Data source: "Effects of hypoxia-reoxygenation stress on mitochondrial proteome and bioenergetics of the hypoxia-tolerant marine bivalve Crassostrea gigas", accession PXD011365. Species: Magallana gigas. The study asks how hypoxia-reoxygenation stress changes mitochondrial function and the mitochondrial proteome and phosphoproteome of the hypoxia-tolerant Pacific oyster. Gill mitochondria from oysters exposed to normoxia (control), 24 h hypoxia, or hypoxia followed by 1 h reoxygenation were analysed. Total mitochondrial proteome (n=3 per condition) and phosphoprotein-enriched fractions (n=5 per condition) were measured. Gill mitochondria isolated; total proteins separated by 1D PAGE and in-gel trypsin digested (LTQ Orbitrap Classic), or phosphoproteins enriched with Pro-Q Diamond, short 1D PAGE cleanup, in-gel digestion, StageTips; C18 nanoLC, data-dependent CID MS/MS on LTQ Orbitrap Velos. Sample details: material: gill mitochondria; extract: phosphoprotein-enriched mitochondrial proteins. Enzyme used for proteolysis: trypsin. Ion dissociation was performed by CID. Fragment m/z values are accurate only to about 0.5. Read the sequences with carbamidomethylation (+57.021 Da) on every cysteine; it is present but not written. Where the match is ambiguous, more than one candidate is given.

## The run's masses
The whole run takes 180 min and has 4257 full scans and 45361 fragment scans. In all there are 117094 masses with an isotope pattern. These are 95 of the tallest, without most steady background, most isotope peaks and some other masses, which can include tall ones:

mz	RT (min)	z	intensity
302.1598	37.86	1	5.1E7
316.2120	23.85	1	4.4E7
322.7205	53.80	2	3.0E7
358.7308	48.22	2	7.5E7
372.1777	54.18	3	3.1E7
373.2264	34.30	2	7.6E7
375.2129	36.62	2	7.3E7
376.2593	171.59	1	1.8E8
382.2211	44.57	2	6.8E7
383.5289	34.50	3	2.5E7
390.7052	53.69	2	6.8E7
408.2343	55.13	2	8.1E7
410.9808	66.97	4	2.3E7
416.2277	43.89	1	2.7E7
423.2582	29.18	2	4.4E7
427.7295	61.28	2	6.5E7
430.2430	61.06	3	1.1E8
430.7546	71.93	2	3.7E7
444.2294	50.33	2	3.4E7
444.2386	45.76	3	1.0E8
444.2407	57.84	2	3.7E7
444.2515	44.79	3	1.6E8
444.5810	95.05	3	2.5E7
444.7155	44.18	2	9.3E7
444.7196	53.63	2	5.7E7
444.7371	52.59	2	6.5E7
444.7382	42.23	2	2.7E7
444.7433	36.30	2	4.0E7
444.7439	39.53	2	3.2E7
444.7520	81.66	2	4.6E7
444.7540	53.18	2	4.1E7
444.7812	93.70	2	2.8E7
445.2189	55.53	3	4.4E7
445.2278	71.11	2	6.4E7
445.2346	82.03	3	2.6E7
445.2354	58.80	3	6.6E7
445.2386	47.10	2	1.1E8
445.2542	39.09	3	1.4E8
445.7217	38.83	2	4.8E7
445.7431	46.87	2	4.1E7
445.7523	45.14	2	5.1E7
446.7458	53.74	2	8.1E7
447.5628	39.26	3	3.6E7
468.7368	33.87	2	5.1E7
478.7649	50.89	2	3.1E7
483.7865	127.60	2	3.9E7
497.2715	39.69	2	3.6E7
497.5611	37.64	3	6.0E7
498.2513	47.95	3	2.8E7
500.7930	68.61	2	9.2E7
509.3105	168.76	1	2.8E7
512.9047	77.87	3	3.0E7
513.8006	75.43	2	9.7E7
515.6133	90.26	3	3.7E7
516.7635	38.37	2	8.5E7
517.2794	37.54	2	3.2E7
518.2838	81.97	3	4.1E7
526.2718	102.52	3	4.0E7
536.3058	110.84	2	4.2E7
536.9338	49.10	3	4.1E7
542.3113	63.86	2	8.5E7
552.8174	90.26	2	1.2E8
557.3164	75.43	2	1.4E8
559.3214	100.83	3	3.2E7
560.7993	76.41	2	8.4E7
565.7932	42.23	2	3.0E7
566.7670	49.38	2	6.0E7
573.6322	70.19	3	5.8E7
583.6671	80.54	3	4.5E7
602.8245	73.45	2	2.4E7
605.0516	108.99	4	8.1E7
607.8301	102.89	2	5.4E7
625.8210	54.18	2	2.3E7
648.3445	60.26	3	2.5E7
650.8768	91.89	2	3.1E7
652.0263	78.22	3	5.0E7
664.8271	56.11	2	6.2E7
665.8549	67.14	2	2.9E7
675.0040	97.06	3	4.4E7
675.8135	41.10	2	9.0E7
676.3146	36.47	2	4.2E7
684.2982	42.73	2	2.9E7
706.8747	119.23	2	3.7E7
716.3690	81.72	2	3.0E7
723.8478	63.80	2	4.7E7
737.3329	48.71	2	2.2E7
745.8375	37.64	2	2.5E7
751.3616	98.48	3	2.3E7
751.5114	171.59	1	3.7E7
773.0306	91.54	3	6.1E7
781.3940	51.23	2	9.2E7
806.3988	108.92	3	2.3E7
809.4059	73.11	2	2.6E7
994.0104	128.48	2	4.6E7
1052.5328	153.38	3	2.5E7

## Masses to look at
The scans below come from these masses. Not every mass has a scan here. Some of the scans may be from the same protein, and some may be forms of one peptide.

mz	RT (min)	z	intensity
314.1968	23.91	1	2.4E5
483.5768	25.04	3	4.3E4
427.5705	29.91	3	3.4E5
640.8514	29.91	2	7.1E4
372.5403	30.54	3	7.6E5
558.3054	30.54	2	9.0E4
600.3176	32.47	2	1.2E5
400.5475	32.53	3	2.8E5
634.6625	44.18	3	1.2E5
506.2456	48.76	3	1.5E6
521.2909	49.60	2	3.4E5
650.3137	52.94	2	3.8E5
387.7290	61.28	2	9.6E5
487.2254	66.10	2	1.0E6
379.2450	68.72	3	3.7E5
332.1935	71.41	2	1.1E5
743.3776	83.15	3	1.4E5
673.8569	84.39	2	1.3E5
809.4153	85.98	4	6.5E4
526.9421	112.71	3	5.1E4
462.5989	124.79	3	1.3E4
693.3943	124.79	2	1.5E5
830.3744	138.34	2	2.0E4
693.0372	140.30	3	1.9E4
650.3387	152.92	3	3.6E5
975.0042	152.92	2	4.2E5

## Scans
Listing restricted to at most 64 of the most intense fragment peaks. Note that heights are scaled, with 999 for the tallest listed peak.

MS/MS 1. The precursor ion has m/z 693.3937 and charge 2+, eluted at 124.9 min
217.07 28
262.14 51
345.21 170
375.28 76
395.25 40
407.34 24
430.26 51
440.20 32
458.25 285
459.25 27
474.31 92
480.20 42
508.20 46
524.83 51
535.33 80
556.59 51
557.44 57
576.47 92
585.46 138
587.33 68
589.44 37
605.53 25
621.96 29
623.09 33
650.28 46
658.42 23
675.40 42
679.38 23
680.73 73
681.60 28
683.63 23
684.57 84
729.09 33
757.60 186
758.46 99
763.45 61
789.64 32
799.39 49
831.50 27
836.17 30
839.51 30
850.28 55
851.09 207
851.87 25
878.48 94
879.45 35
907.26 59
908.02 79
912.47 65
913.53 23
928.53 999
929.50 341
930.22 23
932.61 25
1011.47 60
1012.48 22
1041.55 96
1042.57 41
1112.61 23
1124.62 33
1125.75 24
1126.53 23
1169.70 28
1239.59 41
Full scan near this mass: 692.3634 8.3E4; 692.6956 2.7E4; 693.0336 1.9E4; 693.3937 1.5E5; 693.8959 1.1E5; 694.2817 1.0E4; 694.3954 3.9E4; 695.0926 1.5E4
Potential peptides:
1) SEQLPMLLVISR, almost certain, 99%
Peak assignments: y8 = 928.53, y8+i = 929.50, b4 = 458.25, b3 = 345.21, y10²⁺ = 585.46, y9 = 1041.55, y4 = 474.31, y10-H2O²⁺ = 576.47, precursor-H2O²⁺ = 684.57, y3 = 375.28, y5 = 587.33, b8 = 912.47, b9 = 1011.47, y2 = 262.14, a4 = 430.26, b7 = 799.39, y9+i = 1042.57, b10 = 1124.62, b4-H2O = 440.20, b2 = 217.07, y10 = 1169.70, b4+i = 459.25, y7 = 831.50, b10+i = 1125.75, b8+i = 913.53, b9+i = 1012.48

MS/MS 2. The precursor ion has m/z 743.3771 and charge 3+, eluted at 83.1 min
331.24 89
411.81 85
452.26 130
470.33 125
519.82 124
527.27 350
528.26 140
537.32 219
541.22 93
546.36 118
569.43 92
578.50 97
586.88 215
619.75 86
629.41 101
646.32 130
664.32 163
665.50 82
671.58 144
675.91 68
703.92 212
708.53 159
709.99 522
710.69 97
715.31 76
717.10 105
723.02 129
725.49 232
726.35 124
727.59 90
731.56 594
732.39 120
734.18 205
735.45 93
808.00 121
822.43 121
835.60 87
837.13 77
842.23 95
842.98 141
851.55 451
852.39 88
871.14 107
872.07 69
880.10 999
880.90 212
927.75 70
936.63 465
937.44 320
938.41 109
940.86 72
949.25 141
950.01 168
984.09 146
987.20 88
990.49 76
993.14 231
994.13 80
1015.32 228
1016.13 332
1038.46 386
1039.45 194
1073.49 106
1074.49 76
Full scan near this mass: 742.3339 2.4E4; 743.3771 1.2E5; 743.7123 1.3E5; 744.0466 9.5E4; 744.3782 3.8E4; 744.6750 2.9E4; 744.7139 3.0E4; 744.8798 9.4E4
Potential peptides:
1) TPGTLGSTFQTVTDSAHPVSPK, almost certain, 99%
Peak assignments: y17²⁺ = 880.10, y21³⁺ = 709.99, y18²⁺ = 936.63, y16²⁺ or b17²⁺ = 851.55, y10 = 1038.46, y5 or b6 = 527.27, y9 = 937.44, b20²⁺ = 993.14, b12-H2O²⁺ or y17³⁺ = 586.88, b14²⁺ = 703.92, y10+i = 1039.45, y6 = 664.32, b20-H2O²⁺ = 984.09, b5-H2O = 452.26, b13²⁺ or y6-H2O = 646.32, b5 = 470.33, y10²⁺ = 519.82, y15²⁺ = 808.00, y8 = 822.43, b11²⁺ = 546.36, y9+i = 938.41, b11-H2O = 1073.49, y7 = 735.45, y11²⁺ = 569.43, y3 = 331.24, y19²⁺ = 987.20, y12²⁺ = 619.75, y8²⁺ = 411.81, y6+i = 665.50, b10 = 990.49, b8 = 715.31

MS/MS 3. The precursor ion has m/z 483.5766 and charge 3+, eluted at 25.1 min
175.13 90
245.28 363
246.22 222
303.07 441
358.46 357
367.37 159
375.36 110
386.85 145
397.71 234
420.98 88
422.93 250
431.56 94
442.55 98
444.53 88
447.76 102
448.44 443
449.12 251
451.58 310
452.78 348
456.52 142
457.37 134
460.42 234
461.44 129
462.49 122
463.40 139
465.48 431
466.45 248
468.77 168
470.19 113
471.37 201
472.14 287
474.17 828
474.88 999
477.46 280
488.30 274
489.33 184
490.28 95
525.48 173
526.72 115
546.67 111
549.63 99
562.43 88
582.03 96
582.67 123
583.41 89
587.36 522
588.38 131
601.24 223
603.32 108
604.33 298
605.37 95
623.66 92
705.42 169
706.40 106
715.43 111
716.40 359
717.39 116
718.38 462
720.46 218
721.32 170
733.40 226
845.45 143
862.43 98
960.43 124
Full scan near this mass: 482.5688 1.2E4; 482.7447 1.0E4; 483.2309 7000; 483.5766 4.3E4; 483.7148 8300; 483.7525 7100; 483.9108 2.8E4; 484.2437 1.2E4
Potential peptides:
1) RMSIVEEDGEKR, almost certain, 99%
Peak assignments: b5 = 587.36, y2 or y5²⁺ = 303.07, b6 = 716.40, y5 = 604.33, b4 = 488.30, y6 = 733.40, y4 = 489.33, y6²⁺ = 367.37, b7 = 845.45, b5+i = 588.38, b8 = 960.43, b6+i = 717.39, y7 = 862.43, y5+i = 605.37, y1 = 175.13

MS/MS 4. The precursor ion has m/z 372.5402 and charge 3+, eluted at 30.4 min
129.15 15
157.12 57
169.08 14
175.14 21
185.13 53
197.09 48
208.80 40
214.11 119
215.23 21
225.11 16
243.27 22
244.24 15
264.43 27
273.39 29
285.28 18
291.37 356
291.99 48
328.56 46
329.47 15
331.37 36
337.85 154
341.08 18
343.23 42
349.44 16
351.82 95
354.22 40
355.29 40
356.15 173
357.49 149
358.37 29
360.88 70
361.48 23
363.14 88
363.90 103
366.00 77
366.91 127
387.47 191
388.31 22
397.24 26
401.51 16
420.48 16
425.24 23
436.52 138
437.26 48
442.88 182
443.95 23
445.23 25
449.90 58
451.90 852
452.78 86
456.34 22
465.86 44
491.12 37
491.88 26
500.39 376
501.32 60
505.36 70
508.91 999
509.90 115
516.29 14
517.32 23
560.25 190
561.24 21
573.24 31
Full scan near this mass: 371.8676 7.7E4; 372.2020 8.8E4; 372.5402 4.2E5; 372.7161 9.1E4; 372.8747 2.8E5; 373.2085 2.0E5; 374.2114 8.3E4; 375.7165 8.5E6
Potential peptides:
1) VNEVEELKR, almost certain, 99%
Peak assignments: y8²⁺ = 508.91, y7²⁺ = 451.90, y6²⁺ = 387.47, y7-H2O²⁺ = 442.88, y5²⁺ = 337.85, precursor-H2O³⁺ = 366.91, b2 = 214.11, b3 = 343.23, y1 = 175.14

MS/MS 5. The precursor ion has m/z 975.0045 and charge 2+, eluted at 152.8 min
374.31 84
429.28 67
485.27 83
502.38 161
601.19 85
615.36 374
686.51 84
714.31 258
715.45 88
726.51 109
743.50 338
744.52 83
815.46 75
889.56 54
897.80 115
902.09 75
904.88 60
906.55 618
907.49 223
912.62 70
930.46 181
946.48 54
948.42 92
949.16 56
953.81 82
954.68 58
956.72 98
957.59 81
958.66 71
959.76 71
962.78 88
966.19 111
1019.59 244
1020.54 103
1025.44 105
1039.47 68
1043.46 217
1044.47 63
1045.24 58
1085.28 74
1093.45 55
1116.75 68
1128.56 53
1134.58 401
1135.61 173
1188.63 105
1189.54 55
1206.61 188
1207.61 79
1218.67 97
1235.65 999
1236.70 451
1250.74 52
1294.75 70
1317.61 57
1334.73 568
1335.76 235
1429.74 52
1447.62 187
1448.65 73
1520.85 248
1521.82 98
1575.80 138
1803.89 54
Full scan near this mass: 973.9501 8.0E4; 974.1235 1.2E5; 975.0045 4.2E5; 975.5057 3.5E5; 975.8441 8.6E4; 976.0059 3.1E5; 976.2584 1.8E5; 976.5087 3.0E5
Potential peptides:
1) IGEEWVTDLYQLQNLK, almost certain, 99%
Peak assignments: y10 = 1235.65, y7 = 906.55, y11 = 1334.73, y10+i = 1236.70, y9 = 1134.58, y5 or b5 = 615.36, y6 = 743.50, b6 = 714.31, y12 = 1520.85, y8 = 1019.59, y11+i = 1335.76, y7+i = 907.49, b9 = 1043.46, b10 = 1206.61, b12 = 1447.62, b8 = 930.46, y9+i = 1135.61, y4 = 502.38, b13 = 1575.80, precursor-H2O²⁺ = 966.19, y6-NH3 = 726.51, b10-H2O = 1188.63, b9-H2O = 1025.44, y8+i = 1020.54, y12+i = 1521.82, y10-NH3 = 1218.67, b6+i = 715.45, y3 = 374.31, a6 = 686.51, y6+i = 744.52, y4-NH3 = 485.27, b10+i = 1207.61, b7 = 815.46, b12+i = 1448.65, y9-H2O = 1116.75, b4 = 429.28, b9+i = 1044.47, b11-NH3 = 1317.61, b10-H2O+i = 1189.54, y7-NH3 = 889.56, b12-H2O = 1429.74

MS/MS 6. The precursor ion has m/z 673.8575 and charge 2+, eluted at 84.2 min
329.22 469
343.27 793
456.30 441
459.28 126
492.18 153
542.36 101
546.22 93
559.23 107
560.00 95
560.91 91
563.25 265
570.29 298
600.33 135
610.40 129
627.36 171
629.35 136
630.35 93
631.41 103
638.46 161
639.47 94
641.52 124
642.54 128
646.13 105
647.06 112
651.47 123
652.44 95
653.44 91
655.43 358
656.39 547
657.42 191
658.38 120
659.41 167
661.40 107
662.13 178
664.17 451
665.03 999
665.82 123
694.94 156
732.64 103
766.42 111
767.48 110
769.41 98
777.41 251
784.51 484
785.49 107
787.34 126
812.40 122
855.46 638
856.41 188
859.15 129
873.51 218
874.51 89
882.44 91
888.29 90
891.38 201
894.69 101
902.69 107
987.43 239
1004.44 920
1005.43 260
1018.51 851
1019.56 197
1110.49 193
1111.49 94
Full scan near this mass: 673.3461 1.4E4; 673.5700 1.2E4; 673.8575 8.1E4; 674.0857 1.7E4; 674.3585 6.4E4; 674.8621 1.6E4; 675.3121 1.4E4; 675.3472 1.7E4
Potential peptides:
1) NDVYALTNLPAR, almost certain, 99%
Peak assignments: precursor-H2O²⁺ = 665.03, b9 = 1004.44, y9 = 1018.51, y3 = 343.27, y8 = 855.46, y7 = 784.51, b3 = 329.22, y4 = 456.30, y5 = 570.29, b5 = 563.25, b9+i = 1005.43, b7 = 777.41, b8-H2O = 873.51, b8 = 891.38, y9+i = 1019.56, y8+i = 856.41, b4 = 492.18, y7-H2O = 766.42, y7+i = 785.49, b5-NH3 = 546.22, b8-H2O+i = 874.51

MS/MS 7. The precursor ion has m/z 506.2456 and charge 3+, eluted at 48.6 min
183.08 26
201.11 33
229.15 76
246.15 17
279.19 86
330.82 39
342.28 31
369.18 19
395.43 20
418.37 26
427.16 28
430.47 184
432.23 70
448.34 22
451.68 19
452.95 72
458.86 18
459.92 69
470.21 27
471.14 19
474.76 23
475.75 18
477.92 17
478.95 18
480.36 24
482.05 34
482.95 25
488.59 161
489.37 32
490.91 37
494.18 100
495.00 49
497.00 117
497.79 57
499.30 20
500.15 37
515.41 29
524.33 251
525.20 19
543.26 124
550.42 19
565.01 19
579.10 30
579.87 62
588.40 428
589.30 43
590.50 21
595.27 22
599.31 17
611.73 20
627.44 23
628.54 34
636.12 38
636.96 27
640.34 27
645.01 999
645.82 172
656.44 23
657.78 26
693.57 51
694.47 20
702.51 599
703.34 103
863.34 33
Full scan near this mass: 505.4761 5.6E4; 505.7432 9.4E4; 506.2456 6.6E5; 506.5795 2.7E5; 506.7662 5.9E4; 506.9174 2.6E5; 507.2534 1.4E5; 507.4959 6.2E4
Potential peptides:
1) IDIQEEEEREAR, almost certain, 99%
Peak assignments: y10²⁺ = 645.01, y11²⁺ = 702.51, y9²⁺ = 588.40, y8²⁺ = 524.33, y10³⁺ = 430.47, b8²⁺ = 494.18, y7²⁺ = 459.92, a2 = 201.11, b3 = 342.28, b4 = 470.21, y6²⁺ = 395.43

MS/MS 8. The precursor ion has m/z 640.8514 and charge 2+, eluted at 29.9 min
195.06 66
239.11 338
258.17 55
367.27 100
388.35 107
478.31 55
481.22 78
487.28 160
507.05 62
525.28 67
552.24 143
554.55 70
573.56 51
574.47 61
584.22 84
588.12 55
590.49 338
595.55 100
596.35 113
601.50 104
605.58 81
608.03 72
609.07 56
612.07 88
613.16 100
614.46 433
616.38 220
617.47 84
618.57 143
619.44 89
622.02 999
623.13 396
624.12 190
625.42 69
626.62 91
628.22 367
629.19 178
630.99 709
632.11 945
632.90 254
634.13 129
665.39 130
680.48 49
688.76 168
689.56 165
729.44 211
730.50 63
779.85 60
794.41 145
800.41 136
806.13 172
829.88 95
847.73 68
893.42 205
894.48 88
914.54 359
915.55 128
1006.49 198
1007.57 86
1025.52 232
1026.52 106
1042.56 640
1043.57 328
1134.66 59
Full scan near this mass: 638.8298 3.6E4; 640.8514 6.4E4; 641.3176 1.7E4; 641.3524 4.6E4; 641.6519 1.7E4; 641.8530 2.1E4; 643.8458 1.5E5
Potential peptides:
1) THQNAIEVIQK, almost certain, 99%
Peak assignments: precursor-H2O²⁺ = 632.11, y9 = 1042.56, y8 = 914.54, b2 = 239.11, y10²⁺ = 590.49, y9+i = 1043.57, y9-NH3 = 1025.52, y5 = 616.38, y6 = 729.44, b8 = 893.42, b9 = 1006.49, y4 = 487.28, b7 = 794.41, b5 = 552.24, y7 = 800.41, b6 = 665.39, y8+i = 915.55, y3 = 388.35, y9-NH3+i = 1026.52, b3 = 367.27, b8+i = 894.48, b9+i = 1007.57, y5+i = 617.47, b4 = 481.22, y6+i = 730.50, b10 = 1134.66, y2-NH3 = 258.17

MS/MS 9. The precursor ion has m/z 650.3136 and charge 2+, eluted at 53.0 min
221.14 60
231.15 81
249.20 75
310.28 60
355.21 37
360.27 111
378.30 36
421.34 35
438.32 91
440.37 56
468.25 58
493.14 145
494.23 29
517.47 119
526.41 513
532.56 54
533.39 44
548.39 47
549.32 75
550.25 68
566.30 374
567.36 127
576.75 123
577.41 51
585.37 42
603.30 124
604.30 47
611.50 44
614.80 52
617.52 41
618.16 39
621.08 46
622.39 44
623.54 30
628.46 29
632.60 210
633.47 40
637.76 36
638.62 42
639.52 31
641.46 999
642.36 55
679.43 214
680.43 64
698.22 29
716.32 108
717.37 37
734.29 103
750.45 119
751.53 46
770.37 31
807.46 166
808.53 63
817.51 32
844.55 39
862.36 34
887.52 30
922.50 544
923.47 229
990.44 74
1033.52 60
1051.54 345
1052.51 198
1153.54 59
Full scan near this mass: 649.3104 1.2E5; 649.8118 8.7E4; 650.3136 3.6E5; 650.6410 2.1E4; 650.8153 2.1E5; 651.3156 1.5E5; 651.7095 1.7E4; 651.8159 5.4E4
Potential peptides:
1) FTEN[Deamidated]GAIQQYK, almost certain, 99%
Peak assignments: precursor-H2O²⁺ = 641.46, y8 = 922.50, y9²⁺ = 526.41, y4 = 566.30, y9 = 1051.54, y8+i = 923.47, y5 = 679.43, y9+i = 1052.51, y7 = 807.46, b4 = 493.14, y4+i = 567.36, b6-H2O = 603.30, y10²⁺ = 576.75, y9-H2O²⁺ = 517.47, y6 = 750.45, b3-H2O = 360.27, b7-H2O = 716.32, b7 = 734.29, y3 = 438.32, b2-H2O = 231.15, b2 = 249.20, y4-NH3 = 549.32, b9 = 990.44, b5 = 550.25, y5+i = 680.43, y7+i = 808.53, a2 = 221.14, y9-H2O = 1033.52, y2 = 310.28, b10 = 1153.54, y4-H2O = 548.39, y6+i = 751.53, b3 = 378.30, y3-NH3 = 421.34, b8 = 862.36, b4+i = 494.23

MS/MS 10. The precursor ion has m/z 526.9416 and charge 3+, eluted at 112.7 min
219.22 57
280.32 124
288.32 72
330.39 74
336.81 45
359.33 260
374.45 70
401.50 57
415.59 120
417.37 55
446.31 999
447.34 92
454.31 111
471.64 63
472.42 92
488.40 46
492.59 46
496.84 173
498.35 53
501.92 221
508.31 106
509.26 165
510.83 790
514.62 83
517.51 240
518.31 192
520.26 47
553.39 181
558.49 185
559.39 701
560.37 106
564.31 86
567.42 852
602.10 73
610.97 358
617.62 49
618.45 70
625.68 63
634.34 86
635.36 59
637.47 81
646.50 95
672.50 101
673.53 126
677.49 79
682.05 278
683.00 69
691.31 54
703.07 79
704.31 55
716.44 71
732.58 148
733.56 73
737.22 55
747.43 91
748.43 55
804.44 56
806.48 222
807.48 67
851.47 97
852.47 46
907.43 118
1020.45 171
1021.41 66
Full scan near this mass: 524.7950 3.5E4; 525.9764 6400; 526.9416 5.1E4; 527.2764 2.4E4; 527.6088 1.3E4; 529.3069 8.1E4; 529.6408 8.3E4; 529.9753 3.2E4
Potential peptides:
1) SNKGEFDELISALR, almost certain, 99%
Peak assignments: y4 = 446.31, b10²⁺ = 567.42, b9²⁺ = 510.83, y5 = 559.39, b11²⁺ = 610.97, y3 = 359.33, b9-H2O²⁺ = 501.92, b10-H2O²⁺ = 558.49, b9 = 1020.45, y5²⁺ = 280.32, b8 = 907.43, b8²⁺ = 454.31, y5+i = 560.37, y6 = 672.50, b12²⁺ = 646.50, y4+i = 447.34, b12-H2O²⁺ = 637.47, b13²⁺ = 703.07, y2 = 288.32, b9+i = 1021.41, y7²⁺ = 401.50, y6²⁺ = 336.81

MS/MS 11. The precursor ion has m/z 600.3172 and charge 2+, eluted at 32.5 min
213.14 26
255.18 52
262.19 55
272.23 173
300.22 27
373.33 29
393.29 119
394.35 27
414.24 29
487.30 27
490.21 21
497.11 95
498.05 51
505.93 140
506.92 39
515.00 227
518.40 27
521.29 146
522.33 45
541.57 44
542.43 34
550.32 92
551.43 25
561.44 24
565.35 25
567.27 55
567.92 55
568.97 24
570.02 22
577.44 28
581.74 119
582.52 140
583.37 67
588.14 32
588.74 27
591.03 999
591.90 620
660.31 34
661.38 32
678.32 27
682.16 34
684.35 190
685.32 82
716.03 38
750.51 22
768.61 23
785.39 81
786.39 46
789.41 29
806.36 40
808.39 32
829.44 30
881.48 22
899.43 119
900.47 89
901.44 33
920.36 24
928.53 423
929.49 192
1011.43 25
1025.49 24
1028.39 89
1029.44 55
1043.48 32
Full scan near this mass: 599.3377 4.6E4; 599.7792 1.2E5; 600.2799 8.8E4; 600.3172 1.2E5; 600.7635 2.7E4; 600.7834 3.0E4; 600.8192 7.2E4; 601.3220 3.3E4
Potential peptides:
1) RDPNQAFVPR, highly likely, 95%
Peak assignments: precursor-H2O²⁺ = 591.03, y8 = 928.53, y8+i = 929.49, y2 or b2 = 272.23, y9 = 1043.48, b7 = 829.44, y4 = 518.40

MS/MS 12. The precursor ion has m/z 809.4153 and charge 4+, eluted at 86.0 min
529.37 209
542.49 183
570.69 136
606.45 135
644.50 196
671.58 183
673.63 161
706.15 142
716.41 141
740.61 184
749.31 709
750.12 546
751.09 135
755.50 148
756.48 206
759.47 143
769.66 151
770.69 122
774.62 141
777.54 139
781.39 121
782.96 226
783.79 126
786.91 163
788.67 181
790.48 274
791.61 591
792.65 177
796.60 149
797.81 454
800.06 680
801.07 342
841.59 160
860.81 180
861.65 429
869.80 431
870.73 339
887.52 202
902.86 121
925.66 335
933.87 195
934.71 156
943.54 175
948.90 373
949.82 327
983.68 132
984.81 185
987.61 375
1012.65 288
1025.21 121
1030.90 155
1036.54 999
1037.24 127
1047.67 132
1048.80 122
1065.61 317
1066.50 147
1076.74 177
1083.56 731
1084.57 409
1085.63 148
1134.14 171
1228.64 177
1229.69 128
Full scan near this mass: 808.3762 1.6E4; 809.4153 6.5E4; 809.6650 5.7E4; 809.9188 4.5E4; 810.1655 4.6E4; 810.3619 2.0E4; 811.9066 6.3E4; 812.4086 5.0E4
Potential peptides:
1) KFDFQSSKGDEVQQISAQKPVQDDILQR, almost certain, 99%
Peak assignments: y27³⁺ = 1036.54, y9 = 1083.56, b13²⁺ or y13²⁺ = 749.31, b15²⁺ or y15²⁺ = 869.80, y9+i = 1084.57, y26³⁺ = 987.61, b17²⁺ or y25³⁺ = 948.90, b18²⁺ = 1012.65, y4 = 529.37, y7 = 887.52, y5 = 644.50, y9²⁺ or b14³⁺ = 542.49, b19²⁺ = 1076.74, y20²⁺ = 1134.14, y6 = 759.47, y12²⁺ = 706.15, y17²⁺ = 983.68

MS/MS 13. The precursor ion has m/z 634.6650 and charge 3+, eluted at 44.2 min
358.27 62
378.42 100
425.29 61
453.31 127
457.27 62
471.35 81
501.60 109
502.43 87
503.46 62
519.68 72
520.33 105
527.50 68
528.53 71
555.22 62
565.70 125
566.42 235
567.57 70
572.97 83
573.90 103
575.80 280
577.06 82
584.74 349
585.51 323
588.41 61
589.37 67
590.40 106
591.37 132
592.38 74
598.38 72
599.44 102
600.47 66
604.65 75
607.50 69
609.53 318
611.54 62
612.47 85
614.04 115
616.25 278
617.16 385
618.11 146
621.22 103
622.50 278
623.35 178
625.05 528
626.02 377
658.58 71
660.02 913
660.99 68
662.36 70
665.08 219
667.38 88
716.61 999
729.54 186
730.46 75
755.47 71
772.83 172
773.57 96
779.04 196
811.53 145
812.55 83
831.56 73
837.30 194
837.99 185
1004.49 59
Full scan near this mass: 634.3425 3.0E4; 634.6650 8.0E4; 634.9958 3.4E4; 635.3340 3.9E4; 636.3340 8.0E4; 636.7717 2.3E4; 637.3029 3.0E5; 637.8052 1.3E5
Potential peptides:
1) EVEIITSKPNEAASSQAK, almost certain, 99%
Peak assignments: y14²⁺ = 716.61, y13²⁺ = 660.02, b5 = 584.74, y12²⁺ = 609.53, b7 = 772.83, b11²⁺ = 621.22, b3 = 358.27

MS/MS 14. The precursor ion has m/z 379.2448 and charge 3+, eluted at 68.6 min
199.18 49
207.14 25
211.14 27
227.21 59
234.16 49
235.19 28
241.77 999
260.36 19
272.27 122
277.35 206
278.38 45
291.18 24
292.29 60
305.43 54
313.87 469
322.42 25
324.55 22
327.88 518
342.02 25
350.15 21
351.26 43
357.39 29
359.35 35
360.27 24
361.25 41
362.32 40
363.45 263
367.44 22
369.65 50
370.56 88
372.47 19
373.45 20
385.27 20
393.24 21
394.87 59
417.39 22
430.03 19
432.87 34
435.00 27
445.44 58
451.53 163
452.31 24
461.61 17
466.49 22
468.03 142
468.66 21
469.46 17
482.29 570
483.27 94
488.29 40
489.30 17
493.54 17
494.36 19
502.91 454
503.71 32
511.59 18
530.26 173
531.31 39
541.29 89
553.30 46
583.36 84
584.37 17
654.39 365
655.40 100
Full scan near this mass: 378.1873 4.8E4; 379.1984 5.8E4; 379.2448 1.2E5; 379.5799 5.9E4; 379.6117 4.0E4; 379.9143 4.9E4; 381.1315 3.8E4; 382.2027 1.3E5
Potential peptides:
1) IKDLLAPLPR, almost certain, 99%
Peak assignments: y4²⁺ = 241.77, y4 = 482.29, b6²⁺ = 327.88, y9-H2O²⁺ = 502.91, b6 = 654.39, y5²⁺ = 277.35, y2 = 272.27, b6+i = 655.40, y4+i = 483.27, b5 = 583.36, y5 = 553.30, y3 = 385.27, b5+i = 584.37

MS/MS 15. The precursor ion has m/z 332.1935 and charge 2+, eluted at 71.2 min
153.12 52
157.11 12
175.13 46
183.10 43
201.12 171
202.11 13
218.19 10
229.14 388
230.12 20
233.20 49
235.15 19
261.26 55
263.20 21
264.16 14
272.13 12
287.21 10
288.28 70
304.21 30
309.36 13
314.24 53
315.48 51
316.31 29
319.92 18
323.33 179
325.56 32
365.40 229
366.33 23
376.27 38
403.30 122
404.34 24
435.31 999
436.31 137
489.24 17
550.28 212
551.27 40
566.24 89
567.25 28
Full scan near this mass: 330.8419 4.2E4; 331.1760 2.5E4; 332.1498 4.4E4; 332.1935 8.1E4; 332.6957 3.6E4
Potential peptides: no confident match

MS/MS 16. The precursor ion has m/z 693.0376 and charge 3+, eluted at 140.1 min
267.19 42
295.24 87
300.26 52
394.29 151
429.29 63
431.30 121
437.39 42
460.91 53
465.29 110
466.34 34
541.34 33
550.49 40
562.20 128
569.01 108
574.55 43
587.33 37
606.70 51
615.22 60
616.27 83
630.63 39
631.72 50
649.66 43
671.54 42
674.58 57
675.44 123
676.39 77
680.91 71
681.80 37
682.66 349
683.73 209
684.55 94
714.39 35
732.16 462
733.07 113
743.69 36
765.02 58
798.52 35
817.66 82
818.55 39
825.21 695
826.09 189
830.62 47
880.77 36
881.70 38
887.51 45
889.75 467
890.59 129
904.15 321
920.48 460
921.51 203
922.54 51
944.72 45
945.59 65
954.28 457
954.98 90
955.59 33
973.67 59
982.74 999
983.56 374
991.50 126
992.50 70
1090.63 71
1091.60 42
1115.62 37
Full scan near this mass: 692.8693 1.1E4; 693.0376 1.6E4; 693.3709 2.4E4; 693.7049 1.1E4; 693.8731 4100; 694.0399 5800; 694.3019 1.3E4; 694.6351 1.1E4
Potential peptides:
1) IGEEWVTDLYQLQNLKK, almost certain, 99%
Peak assignments: y16²⁺ = 982.74, y13²⁺ = 825.21, y14²⁺ = 889.75, y12²⁺ = 732.16, y15²⁺ = 954.28, y11²⁺ = 682.66, b4 = 429.29, b5 = 615.22, b3 = 300.26, y9²⁺ = 574.55, b6 = 714.39

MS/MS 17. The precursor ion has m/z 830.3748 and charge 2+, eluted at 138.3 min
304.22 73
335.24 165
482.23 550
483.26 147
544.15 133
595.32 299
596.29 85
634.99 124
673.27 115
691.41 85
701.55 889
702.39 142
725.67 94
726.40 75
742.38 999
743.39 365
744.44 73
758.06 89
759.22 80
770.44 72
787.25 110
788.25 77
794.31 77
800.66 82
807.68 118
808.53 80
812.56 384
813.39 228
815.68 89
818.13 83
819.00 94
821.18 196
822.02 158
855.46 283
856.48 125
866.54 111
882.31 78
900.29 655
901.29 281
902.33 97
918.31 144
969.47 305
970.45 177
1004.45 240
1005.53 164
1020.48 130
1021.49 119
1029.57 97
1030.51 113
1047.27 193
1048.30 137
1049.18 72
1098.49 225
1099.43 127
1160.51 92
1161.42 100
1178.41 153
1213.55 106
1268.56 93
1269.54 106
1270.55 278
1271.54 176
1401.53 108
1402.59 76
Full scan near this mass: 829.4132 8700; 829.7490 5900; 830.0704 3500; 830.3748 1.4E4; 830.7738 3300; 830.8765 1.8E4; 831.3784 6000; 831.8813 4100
Potential peptides:
1) EEMGDENIFIFGMK, almost certain, 99%
Peak assignments: y6 = 742.38, y12²⁺ = 701.55, b8-H2O = 900.29, y4 = 482.23, y6+i = 743.39, y8 = 969.47, y5 = 595.32, y7 = 855.46, y11 = 1270.55, y9 = 1098.49, y8+i = 970.45, y11+i = 1271.54, y3 = 335.24, b10 = 1178.41, y4+i = 483.26, b8 = 918.31, b5-H2O = 544.15, y9+i = 1099.43, y7+i = 856.48, b6-H2O = 673.27, b7-H2O = 787.25, y12 = 1401.53, y10 = 1213.55, b10-NH3 = 1161.42, b10-H2O = 1160.51, y5+i = 596.29, y12+i = 1402.59

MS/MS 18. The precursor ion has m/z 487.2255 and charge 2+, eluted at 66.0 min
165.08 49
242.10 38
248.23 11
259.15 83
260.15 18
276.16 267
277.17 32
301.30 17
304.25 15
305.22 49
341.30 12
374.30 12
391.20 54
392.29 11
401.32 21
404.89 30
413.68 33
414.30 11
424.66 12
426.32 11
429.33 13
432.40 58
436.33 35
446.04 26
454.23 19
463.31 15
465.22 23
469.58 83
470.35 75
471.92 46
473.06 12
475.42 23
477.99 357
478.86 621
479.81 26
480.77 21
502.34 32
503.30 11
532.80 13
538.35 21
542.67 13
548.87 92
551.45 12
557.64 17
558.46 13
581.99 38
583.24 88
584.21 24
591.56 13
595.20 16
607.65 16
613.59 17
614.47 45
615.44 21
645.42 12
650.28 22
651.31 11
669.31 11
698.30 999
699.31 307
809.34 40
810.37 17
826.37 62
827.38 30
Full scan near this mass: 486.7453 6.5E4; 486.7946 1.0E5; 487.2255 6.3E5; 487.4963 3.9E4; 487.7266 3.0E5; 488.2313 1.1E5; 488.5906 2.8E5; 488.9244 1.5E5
Potential peptides:
1) FQDFMSAK, almost certain, 99%
Peak assignments: y6 = 698.30, precursor-H2O²⁺ = 477.99, y6+i = 699.31, b2 = 276.16, y5 = 583.24, b2-NH3 = 259.15, y7 = 826.37, b3 = 391.20, y3 = 305.22, y4 = 436.33, y7²⁺ = 413.68, b7 = 827.38, y5+i = 584.21, b4 = 538.35, b3+i = 392.29

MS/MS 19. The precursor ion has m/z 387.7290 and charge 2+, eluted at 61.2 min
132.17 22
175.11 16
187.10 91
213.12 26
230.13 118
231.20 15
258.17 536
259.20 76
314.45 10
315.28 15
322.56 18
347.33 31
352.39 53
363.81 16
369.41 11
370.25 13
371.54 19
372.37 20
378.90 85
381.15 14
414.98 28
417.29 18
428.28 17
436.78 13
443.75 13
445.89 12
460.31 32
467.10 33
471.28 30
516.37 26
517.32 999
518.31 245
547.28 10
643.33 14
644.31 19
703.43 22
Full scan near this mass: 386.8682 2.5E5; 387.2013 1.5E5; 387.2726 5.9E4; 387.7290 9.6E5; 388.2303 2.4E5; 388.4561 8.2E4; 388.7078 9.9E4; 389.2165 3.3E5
Potential peptides:
1) AWGITVK, highly likely, 95%
Peak assignments: y5 = 517.32, b2 = 258.17, y5+i = 518.31, a2 = 230.13, precursor-H2O²⁺ = 378.90, y6²⁺ = 352.39, y4 = 460.31, y3 = 347.33, y6 = 703.43

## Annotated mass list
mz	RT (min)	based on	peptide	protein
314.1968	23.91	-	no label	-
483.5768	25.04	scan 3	RMSIVEEDGEKR	Alpha-1,4 glucan phosphorylase (A0A8W8I597)
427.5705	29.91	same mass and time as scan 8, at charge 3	THQNAIEVIQK	SLIT-ROBO Rho GTPase-activating protein 1 (K1Q0J3)
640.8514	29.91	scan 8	THQNAIEVIQK	SLIT-ROBO Rho GTPase-activating protein 1 (K1Q0J3)
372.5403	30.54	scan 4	VNEVEELKR	Alpha-1,4 glucan phosphorylase (A0A8W8I597)
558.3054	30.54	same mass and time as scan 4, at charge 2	VNEVEELKR	Alpha-1,4 glucan phosphorylase (A0A8W8I597)
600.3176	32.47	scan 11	RDPNQAFVPR	Alpha-1,4 glucan phosphorylase (A0A8W8I597)
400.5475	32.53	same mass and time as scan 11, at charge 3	RDPNQAFVPR	Alpha-1,4 glucan phosphorylase (A0A8W8I597)
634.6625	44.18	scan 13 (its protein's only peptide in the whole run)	EVEIITSKPNEAASSQAK	Enhancer of mRNA-decapping protein 4 (K1RQJ6) (rests on one peptide)
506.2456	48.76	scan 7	IDIQEEEEREAR	FAS-associated factor 1 (A0A8W8LCC6)
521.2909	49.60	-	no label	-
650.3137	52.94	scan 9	FTEN[Deamidated]GAIQQYK	FAS-associated factor 1 (A0A8W8LCC6)
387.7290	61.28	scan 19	AWGITVK	Alpha-1,4 glucan phosphorylase (A0A8W8I597)
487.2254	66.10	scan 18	FQDFMSAK	PIPK domain-containing protein (A0A8W8P2D9)
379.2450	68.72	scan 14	IKDLLAPLPR	SLIT-ROBO Rho GTPase-activating protein 1 (K1Q0J3)
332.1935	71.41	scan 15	no label	-
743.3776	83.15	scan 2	TPGTLGSTFQTVTDSAHPVSPK	PIPK domain-containing protein (A0A8W8P2D9)
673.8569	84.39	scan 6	NDVYALTNLPAR	FAS-associated factor 1 (A0A8W8LCC6)
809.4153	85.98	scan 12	KFDFQSSKGDEVQQISAQKPVQDDILQR	SLIT-ROBO Rho GTPase-activating protein 1 (K1Q0J3)
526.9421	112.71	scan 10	SNKGEFDELISALR	Disheveled-associated activator of morphogenesis 1 (A0A8W8HV04)
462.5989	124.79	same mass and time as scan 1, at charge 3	SEQLPMLLVISR	FAS-associated factor 1 (A0A8W8LCC6)
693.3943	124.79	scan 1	SEQLPMLLVISR	FAS-associated factor 1 (A0A8W8LCC6)
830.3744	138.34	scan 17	EEMGDENIFIFGMK	Alpha-1,4 glucan phosphorylase (A0A8W8I597)
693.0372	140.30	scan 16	IGEEWVTDLYQLQNLKK	Alpha-1,4 glucan phosphorylase (A0A8W8I597)
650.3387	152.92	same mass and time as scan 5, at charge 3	IGEEWVTDLYQLQNLK	Alpha-1,4 glucan phosphorylase (A0A8W8I597)
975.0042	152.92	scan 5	IGEEWVTDLYQLQNLK	Alpha-1,4 glucan phosphorylase (A0A8W8I597)

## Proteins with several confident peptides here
- Scans 1, 6, 7 and 9: 4 peptides of FAS-associated factor 1 (A0A8W8LCC6, Magallana gigas). These scans cover residues 229-239, 253-264, 473-484 and 521-532 of its 681 residues.
- Scans 2 and 18: 2 peptides of PIPK domain-containing protein (A0A8W8P2D9, Magallana gigas). These scans cover residues 475-482 and 590-611 of its 964 residues.
- Scans 3, 4, 5, 11, 16, 17 and 19: 7 peptides of Alpha-1,4 glucan phosphorylase (A0A8W8I597, Magallana gigas). These scans cover residues 367-373, 430-441, 510-526, 595-604 and 704-726 of its 900 residues.
- Scans 8, 12 and 14: 3 peptides of SLIT-ROBO Rho GTPase-activating protein 1 (CGI_10021472, K1Q0J3, Magallana gigas). These scans cover residues 329-339, 366-393 and 635-644 of its 1154 residues.